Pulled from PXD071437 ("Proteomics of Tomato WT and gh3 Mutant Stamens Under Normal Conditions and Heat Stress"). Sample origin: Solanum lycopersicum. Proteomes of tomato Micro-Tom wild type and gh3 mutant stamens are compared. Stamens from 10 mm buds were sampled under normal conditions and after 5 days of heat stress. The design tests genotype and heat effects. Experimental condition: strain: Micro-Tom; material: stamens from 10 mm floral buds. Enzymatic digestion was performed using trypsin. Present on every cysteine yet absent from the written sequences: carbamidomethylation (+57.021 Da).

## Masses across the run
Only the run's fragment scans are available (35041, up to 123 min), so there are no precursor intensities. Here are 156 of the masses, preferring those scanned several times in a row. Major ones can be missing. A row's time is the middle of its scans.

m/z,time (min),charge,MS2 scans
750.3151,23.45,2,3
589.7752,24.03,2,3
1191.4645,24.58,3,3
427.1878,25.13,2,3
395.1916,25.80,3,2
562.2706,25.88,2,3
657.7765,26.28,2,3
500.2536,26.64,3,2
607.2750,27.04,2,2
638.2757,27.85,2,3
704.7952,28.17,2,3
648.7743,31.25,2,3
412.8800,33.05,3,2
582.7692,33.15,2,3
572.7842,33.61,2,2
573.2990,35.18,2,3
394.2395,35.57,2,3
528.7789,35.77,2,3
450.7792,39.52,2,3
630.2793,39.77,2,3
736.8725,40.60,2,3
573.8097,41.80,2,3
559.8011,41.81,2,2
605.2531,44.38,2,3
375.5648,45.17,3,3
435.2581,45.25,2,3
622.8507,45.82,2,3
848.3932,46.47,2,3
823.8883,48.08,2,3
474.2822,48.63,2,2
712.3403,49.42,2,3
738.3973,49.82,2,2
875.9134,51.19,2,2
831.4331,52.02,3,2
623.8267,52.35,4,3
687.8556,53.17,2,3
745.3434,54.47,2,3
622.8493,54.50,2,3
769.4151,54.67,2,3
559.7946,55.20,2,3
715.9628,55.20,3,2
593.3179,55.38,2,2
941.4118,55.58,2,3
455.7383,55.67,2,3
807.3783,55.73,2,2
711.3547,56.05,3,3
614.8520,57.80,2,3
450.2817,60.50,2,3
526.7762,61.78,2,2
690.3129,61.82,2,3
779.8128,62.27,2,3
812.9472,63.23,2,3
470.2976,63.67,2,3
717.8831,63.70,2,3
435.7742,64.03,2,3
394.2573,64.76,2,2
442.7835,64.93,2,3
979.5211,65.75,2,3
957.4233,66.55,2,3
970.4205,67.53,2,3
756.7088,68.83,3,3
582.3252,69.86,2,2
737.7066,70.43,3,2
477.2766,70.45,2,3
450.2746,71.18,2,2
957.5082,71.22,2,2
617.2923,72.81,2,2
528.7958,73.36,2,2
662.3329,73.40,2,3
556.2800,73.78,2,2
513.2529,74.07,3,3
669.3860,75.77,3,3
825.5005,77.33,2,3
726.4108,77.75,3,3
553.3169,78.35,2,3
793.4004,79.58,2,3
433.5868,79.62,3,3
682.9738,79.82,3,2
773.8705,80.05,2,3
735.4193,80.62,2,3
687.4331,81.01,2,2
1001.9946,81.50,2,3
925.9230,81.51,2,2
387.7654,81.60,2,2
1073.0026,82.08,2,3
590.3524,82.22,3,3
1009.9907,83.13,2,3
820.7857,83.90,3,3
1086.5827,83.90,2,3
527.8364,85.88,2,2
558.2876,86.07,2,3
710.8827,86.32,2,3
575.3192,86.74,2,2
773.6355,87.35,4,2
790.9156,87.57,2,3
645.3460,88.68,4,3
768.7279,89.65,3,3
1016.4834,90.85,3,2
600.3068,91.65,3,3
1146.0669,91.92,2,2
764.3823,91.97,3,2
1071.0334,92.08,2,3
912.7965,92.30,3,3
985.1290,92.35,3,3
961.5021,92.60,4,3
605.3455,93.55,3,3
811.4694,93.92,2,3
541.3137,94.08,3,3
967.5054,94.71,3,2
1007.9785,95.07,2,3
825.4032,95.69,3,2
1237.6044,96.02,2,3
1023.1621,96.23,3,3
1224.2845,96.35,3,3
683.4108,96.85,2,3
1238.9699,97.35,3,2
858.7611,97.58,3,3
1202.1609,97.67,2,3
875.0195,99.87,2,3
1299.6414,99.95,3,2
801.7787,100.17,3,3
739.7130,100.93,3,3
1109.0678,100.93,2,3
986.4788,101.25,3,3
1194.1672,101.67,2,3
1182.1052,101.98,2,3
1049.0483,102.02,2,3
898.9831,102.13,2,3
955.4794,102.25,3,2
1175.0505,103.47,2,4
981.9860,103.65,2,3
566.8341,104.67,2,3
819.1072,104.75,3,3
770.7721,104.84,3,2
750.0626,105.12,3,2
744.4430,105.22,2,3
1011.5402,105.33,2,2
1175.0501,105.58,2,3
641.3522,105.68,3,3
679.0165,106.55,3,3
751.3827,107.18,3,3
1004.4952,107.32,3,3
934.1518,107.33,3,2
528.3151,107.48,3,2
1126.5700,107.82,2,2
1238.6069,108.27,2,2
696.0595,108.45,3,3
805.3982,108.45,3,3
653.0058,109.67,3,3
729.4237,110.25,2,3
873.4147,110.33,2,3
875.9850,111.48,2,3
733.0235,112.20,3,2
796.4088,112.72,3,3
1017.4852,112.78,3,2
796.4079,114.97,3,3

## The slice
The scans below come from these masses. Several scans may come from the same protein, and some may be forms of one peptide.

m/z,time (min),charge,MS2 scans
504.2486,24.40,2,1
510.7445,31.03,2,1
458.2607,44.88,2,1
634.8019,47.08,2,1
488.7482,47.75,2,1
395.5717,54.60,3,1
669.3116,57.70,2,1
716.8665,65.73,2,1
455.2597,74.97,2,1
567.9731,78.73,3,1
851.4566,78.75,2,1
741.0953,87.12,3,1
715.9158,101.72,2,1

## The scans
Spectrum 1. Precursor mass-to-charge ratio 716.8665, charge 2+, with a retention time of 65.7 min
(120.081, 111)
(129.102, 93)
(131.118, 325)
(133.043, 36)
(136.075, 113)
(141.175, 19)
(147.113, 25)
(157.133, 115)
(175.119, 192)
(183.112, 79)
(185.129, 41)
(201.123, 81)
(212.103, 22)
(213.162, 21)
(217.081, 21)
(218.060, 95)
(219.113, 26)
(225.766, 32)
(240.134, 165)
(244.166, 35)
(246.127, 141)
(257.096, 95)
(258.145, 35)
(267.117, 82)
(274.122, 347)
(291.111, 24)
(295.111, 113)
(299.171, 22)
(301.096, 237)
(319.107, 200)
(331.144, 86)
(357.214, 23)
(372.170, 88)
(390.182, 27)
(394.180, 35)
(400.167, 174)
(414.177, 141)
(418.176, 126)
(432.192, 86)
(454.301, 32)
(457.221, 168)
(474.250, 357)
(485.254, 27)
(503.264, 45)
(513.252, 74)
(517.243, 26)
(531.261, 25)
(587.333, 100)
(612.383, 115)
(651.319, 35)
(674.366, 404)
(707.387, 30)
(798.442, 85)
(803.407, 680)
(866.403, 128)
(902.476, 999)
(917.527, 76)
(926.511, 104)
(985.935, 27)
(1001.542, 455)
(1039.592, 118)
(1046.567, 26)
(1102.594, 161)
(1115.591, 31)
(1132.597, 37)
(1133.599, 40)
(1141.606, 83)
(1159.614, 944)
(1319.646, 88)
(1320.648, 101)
Candidate: ICGTVVESLPMAR
Conf.: 99%
Close rivals: none in contention
Protein: ATP synthase protein MI25 (atp4, A0A290WKT8)
Annotation:
immonium C(cam) 133.043
y1 175.119
TV-H2O internal 183.112
TV internal 201.123
ES internal 217.081
CG internal 218.060
GTV-H2O internal 240.134
a2 246.127
GTV internal 258.145
b2 274.122
CGT-H2O internal 301.096
CGT internal 319.107
b3 331.144
GTVV internal 357.214
b4-H2O 414.177
CGTV internal 418.176
b4 432.192
y4-NH3 457.221
y4 474.250
a5 503.264
b5-H2O 513.252
b5 531.261
y5 587.333
y12-H2O++ 651.319
y6 674.366
y7 803.407
y8 902.476
y9 1001.542
y10 1102.594
y11-H2O 1141.606
y11 1159.614
y12 1319.646
y12 M+1 1320.648

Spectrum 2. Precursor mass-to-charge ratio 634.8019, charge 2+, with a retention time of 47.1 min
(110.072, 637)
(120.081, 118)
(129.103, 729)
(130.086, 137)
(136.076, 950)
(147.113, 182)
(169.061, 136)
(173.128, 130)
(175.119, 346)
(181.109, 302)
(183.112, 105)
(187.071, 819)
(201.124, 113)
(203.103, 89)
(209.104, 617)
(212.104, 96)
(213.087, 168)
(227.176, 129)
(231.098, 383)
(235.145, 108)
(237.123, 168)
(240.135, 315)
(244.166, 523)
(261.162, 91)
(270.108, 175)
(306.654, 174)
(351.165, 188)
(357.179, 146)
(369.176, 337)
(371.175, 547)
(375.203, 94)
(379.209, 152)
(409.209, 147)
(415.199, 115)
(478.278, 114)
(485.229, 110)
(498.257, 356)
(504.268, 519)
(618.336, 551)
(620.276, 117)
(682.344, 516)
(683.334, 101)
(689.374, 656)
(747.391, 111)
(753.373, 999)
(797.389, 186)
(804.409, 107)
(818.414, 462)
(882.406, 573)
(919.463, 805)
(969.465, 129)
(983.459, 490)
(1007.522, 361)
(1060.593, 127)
Candidate: EGVTEAGM[+15.9949]VGFR
Conf.: 99%
Close rivals: none in contention
Protein: dihydroxy-acid dehydratase (LOC101264707, A0A3Q7J9S1)
Annotation:
immonium F 120.081
b2-H2O 169.061
y1 175.119
b2 187.071
b4-H2O 369.176
y3 379.209
y4 478.278
y6-CH4SO 618.336
y7-CH4SO 689.374
y7 753.373
y8-CH4SO 818.414
y9-CH4SO 919.463
y9 983.459

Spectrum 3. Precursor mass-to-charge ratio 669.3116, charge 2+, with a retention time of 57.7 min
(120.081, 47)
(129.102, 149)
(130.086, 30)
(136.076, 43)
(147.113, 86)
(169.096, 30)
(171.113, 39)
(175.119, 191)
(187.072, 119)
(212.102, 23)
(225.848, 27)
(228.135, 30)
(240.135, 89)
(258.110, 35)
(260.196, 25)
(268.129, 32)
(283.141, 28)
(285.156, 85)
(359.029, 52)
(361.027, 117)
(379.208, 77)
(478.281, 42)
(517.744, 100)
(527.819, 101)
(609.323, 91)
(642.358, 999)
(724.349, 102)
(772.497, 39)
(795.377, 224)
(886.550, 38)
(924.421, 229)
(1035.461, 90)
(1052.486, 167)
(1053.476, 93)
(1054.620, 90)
Candidate: EGVQEADMVGFR
Conf.: 99%
Close rivals: none in contention
Protein: a variant or close relative of dihydroxy-acid dehydratase (LOC101264707, A0A3Q7J9S1)
Annotation:
immonium F 120.081
y1 175.119
b2 187.072
VQ internal 228.135
QE internal 258.110
b3-H2O 268.129
GVQ internal 285.156
y3 379.208
y4 478.281
y9-H2O++ 517.744
y5 609.323
y6 724.349
y7 795.377
y8 924.421
y9-NH3 1035.461
y9 1052.486

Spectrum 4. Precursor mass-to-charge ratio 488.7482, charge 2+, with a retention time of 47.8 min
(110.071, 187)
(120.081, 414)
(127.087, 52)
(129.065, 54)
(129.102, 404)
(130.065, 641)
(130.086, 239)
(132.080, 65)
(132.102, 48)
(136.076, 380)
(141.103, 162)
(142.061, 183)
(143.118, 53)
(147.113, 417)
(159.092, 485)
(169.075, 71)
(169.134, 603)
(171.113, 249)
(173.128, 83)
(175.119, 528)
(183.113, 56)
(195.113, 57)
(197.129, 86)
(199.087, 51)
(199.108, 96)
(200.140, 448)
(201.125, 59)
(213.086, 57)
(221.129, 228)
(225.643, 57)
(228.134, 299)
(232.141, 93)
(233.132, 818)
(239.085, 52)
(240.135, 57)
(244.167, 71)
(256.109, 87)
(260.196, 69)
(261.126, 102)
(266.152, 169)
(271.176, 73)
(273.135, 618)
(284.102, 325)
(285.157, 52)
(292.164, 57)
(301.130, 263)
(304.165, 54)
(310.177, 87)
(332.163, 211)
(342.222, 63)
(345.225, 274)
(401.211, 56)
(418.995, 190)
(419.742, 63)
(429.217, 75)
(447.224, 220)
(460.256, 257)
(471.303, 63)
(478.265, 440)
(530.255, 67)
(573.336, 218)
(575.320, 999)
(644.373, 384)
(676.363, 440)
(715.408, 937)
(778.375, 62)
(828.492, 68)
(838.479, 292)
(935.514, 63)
Candidate: NWTPPAYK
Conf.: 99%
Close rivals: none in contention
Protein: dihydroxy-acid dehydratase (LOC101264707, A0A3Q7J9S1)
Annotation:
y1-H2O 129.102
y1-NH3 130.086
immonium Y 136.076
y1 147.113
immonium W 159.092
PPA internal 266.152
a2 273.135
b2-NH3 284.102
y2-H2O 292.164
b2 301.130
y2 310.177
y4-H2O 460.256
y4 478.265
y5 575.320
y6 676.363
Apparently also in the isolation window: M[+15.9949]IAAIDAVR [z=2] - y1 175.119, b2 261.126, b3 332.163, y3 345.225, y5 573.336, y6 644.373, y7 715.408, y8 828.492

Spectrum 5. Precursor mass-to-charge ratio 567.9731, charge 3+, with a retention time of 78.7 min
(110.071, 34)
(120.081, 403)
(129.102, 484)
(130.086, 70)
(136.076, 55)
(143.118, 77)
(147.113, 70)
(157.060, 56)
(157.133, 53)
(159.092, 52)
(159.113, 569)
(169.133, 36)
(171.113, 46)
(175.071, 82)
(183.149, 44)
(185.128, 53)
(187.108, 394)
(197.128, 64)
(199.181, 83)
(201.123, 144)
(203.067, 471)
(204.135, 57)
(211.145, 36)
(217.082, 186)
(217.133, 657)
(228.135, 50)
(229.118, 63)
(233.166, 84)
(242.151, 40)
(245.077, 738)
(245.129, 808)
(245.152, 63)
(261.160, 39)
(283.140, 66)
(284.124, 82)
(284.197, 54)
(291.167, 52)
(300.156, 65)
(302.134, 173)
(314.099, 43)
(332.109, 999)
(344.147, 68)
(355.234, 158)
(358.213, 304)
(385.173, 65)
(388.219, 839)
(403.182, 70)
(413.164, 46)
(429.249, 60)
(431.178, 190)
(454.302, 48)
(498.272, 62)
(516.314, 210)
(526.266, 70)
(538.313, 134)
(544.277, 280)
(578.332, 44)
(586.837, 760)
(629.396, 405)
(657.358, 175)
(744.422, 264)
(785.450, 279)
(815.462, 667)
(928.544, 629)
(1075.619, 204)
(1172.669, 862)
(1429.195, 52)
Candidate: VSDEVPFLADLKPSGK
Conf.: 99%
Close rivals: none in contention
Protein: dihydroxy-acid dehydratase (LOC101264707, A0A3Q7J9S1)
Annotation:
immonium F 120.081
y1-H2O 129.102
y1-NH3 130.086
y1 147.113
LA-CO internal 157.133
a2 159.113
VP-CO internal 169.133
SD-CO internal 175.071
LA internal 185.128
b2 187.108
VP internal 197.128
EV-CO internal 201.123
SD internal 203.067
y2 204.135
DE-CO internal 217.082
PF-CO internal 217.133
EV internal 229.118
FL-CO internal 233.166
DE internal 245.077
PF internal 245.129
FL internal 261.160
b3-H2O 284.124
y3 291.167
LAD internal 300.156
b3 302.134
SDE-H2O internal 314.099
SDE internal 332.109
DEV internal 344.147
PFL internal 358.213
y4 388.219
a4 403.182
b4-H2O 413.164
PFLA internal 429.249
b4 431.178
y5 516.314
y10++ 538.313
PFLAD internal 544.277
y11++ 586.837
y6 629.396
PFLADL internal 657.358
y7 744.422
y8 815.462
y9 928.544
y10 1075.619
y11 1172.669

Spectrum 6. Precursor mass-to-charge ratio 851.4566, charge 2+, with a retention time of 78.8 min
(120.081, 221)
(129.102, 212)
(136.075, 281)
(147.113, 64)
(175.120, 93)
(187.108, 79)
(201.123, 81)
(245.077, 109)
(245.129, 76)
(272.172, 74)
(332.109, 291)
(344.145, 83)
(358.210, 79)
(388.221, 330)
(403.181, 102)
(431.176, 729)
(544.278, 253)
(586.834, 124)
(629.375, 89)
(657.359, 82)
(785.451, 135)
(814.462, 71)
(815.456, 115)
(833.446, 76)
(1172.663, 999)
Same neutral mass as scan 5, at another charge and at about the same time. The peaks in common include scan 5's b2, b4, y1, y4, y8, y11 and y11++.
Candidate: VSDEVPFLADLKPSGK
Conf.: 90%
Close rivals: none in contention
Protein: dihydroxy-acid dehydratase (LOC101264707, A0A3Q7J9S1)
Annotation:
immonium F 120.081
y1-H2O 129.102
y1 147.113
b2 187.108
DE internal 245.077
PF internal 245.129
SDE internal 332.109
DEV internal 344.145
PFL internal 358.210
y4 388.221
a4 403.181
b4 431.176
PFLAD internal 544.278
y11++ 586.834
PFLADL internal 657.359
y8 815.456
y11 1172.663

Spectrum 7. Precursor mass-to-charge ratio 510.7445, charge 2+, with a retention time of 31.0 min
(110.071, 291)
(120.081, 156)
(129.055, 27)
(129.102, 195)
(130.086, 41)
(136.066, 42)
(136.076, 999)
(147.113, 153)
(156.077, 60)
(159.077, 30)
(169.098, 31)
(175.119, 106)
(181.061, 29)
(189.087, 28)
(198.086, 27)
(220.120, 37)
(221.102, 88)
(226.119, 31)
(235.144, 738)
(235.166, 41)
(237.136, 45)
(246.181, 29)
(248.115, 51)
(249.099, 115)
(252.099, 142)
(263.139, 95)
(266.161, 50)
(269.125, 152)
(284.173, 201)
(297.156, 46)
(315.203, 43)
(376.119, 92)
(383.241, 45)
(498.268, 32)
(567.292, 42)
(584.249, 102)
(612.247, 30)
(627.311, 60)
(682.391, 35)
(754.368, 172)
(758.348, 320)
Candidate: YVMEDVHK
Conf.: 99%
Close rivals: none in contention
Protein: dihydroxy-acid dehydratase (LOC101264707, A0A3Q7J9S1)
Annotation:
immonium H 110.071
y1-H2O 129.102
y1-NH3 130.086
immonium Y 136.076
y1 147.113
a2 235.144
VH internal 237.136
b2 263.139
y2-H2O 266.161
y2 284.173
MED internal 376.119
y3 383.241
y4 498.268
y5 627.311
y6 758.348

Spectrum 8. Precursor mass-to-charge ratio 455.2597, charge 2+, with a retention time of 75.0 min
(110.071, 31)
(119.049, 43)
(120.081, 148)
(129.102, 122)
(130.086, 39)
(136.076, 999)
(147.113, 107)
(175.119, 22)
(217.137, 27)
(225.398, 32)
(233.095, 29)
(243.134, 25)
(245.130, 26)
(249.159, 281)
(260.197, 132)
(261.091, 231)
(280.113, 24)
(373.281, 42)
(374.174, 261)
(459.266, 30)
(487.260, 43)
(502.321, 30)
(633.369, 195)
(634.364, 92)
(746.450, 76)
Candidate: YLMELLK
Conf.: 98%
Close rivals: none in contention
Protein: dihydroxy-acid dehydratase (LOC101264707, A0A3Q7J9S1)
Annotation:
y1-H2O 129.102
y1-NH3 130.086
immonium Y 136.076
y1 147.113
LM-CO internal 217.137
ME-CO internal 233.095
EL internal 243.134
LM internal 245.130
a2 249.159
y2 260.197
ME internal 261.091
y3 373.281
LME internal 374.174
LMEL internal 487.260
y4 502.321
y5 633.369
y6 746.450

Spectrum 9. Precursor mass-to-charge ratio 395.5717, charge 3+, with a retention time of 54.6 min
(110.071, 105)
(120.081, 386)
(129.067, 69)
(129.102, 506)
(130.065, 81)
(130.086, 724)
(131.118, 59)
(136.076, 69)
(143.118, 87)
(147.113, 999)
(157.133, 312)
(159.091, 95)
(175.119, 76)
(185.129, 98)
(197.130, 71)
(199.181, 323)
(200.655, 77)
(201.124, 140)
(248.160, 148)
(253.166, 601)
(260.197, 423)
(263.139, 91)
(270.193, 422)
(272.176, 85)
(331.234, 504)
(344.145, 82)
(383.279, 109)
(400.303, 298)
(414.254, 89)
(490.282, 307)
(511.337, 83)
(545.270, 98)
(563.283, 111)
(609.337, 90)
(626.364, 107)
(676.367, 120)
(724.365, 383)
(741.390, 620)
Candidate: IRLQDDIAIK
Conf.: 99%
Close rivals: none in contention
Protein: ATP synthase protein MI25 (atp4, A0A290WKT8)
Annotation:
y1-H2O 129.102
y1-NH3 130.086
y1 147.113
IA-CO internal 157.133
IA internal 185.129
b2-NH3 253.166
y2 260.197
b2 270.193
y3 331.234
DDI internal 344.145
b3 383.279
b4 511.337
b5-NH3 609.337
b5 626.364
b6-NH3 724.365
b6 741.390

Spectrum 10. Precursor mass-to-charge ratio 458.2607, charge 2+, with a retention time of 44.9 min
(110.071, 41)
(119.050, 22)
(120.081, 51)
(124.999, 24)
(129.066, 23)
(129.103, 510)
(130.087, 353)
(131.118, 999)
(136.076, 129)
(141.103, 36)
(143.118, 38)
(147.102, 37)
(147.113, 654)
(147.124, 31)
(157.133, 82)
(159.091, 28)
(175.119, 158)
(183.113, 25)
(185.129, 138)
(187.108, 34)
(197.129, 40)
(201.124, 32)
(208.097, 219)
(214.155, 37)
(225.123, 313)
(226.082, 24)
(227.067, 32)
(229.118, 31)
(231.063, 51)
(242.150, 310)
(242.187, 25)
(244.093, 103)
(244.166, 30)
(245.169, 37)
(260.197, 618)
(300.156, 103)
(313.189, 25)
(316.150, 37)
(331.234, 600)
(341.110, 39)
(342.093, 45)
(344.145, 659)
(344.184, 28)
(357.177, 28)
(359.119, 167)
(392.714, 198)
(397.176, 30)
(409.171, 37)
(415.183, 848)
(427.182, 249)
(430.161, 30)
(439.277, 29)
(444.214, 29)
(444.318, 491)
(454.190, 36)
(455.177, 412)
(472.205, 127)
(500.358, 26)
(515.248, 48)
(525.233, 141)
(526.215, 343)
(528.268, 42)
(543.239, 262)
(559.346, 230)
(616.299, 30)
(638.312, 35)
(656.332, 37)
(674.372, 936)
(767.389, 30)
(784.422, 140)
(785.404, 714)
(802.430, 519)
Against scan 9, this peptide measures about 269.19 Da lighter. The peaks in common include that scan's y1, y2 and y3. Moved by the same mass: that scan's b4 to 242.150 (b2 here), b5 to 357.177 (b3 here), b6 to 472.205 (b4 here).
Candidate: LQDDIAIK
Conf.: 99%
Close rivals: none in contention
Protein: ATP synthase protein MI25 (atp4, A0A290WKT8)
Annotation:
y1-H2O 129.103
y1-NH3 130.087
y1 147.113
IA-CO internal 157.133
IA internal 185.129
DI-CO internal 201.124
a2 214.155
b2-NH3 225.123
DI internal 229.118
DD internal 231.063
b2 242.150
y2-H2O 242.187
QD internal 244.093
y2 260.197
DIA internal 300.156
y3 331.234
DDI internal 344.145
b3 357.177
QDD internal 359.119
y7-H2O++ 392.714
DDIA internal 415.183
y4 444.318
b4-H2O 454.190
b4-NH3 455.177
b4 472.205
y5 559.346
b6-H2O 638.312
b6 656.332
y6 674.372
y7-H2O 784.422
y7-NH3 785.404
y7 802.430

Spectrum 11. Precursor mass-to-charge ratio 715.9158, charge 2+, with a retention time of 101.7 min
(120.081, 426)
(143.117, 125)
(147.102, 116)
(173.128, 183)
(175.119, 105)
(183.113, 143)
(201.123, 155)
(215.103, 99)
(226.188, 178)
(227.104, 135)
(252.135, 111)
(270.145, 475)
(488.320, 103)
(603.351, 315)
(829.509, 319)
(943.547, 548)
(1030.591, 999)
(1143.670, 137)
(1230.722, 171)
Candidate: LSSLSNILDVITR
Conf.: 99%
Close rivals: none in contention
Protein: NAB domain-containing protein (K4BU73)
Annotation:
a2 173.128
y1 175.119
b2-H2O 183.113
b2 201.123
DV internal 215.103
b3-H2O 270.145
y4 488.320
y5 603.351
y7 829.509
y8 943.547
y9 1030.591
y10 1143.670
y11 1230.722

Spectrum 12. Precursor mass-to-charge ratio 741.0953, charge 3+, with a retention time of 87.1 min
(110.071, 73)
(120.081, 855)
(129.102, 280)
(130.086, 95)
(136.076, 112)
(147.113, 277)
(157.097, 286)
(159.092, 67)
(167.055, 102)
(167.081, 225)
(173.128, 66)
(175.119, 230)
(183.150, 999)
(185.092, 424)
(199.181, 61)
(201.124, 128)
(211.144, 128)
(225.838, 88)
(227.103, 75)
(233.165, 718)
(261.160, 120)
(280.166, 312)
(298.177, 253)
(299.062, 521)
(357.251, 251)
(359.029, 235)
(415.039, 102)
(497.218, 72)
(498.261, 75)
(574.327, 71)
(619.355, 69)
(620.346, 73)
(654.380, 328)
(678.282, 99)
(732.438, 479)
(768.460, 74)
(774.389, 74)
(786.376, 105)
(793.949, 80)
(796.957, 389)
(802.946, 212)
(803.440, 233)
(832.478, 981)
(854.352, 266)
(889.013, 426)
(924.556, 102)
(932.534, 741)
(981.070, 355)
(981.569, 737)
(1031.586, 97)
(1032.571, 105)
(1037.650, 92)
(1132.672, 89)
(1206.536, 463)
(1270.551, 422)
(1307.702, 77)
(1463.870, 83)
Candidate: LFPSLAEGQQIIRPLSNPIK
Conf.: 99%
Close rivals: none in contention
Protein: dihydroxy-acid dehydratase (LOC101264707, A0A3Q7J9S1)
Annotation:
immonium F 120.081
y1-H2O 129.102
y1-NH3 130.086
y1 147.113
PS-CO internal 157.097
PS-H2O internal 167.081
SL-CO internal 173.128
PL-CO internal 183.150
PS internal 185.092
SL internal 201.124
PL internal 211.144
a2 233.165
b2 261.160
PSL-H2O internal 280.166
PSL internal 298.177
y3 357.251
y6-NH3 654.380
y13++ 732.438
y7 768.460
y14++ 796.957
b15++ 832.478
y16++ 889.013
y8 924.556
y17++ 932.534
y18++ 981.070
y18++ M+1 981.569
y9 1037.650
y13 1463.870

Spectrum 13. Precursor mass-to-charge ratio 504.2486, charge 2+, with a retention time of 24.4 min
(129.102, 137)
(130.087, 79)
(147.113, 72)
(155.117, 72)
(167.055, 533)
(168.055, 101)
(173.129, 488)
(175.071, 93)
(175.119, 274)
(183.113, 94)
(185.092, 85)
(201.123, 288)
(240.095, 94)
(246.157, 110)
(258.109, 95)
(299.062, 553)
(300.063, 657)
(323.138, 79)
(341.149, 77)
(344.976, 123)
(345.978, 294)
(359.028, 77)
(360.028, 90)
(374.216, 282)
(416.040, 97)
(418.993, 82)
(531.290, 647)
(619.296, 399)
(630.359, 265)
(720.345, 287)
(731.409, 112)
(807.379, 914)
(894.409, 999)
Candidate: LSSTNMQAR
Conf.: 99%
Close rivals: none in contention
Protein: ATP synthase protein MI25 (atp4, A0A290WKT8)
Annotation:
a2 173.129
SS internal 175.071
y1 175.119
b2-H2O 183.113
b2 201.123
y2 246.157
y3 374.216
y5 619.296
y6 720.345
y7 807.379
y8 894.409

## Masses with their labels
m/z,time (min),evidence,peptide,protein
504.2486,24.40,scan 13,LSSTNMQAR,atp4
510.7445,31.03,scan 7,YVMEDVHK,dihydroxy-acid dehydratase (A0A3Q7J9S1)
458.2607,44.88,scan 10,LQDDIAIK,atp4
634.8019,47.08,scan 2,EGVTEAGM[+15.9949]VGFR,dihydroxy-acid dehydratase (A0A3Q7J9S1)
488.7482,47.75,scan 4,NWTPPAYK,dihydroxy-acid dehydratase (A0A3Q7J9S1)
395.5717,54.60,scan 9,IRLQDDIAIK,atp4
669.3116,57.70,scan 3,EGVQEADMVGFR,a variant or close relative of dihydroxy-acid dehydratase (A0A3Q7J9S1)
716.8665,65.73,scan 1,ICGTVVESLPMAR,atp4
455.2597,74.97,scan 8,YLMELLK,dihydroxy-acid dehydratase (A0A3Q7J9S1)
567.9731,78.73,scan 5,VSDEVPFLADLKPSGK,dihydroxy-acid dehydratase (A0A3Q7J9S1)
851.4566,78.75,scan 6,VSDEVPFLADLKPSGK,dihydroxy-acid dehydratase (A0A3Q7J9S1)
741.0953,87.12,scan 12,LFPSLAEGQQIIRPLSNPIK,dihydroxy-acid dehydratase (A0A3Q7J9S1)
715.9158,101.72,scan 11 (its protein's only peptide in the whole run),LSSLSNILDVITR,NAB domain-containing protein (K4BU73) (rests on one peptide)

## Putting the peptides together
- Scans 1, 9, 10 and 13: 4 peptides of ATP synthase protein MI25 (atp4, A0A290WKT8). These scans cover residues 3-11, 99-111 and 144-153 of its 198 residues.
- Scans 2, 3, 4, 5, 6, 7, 8 and 12: 7 peptides of dihydroxy-acid dehydratase (LOC101264707, A0A3Q7J9S1) or of its close relatives.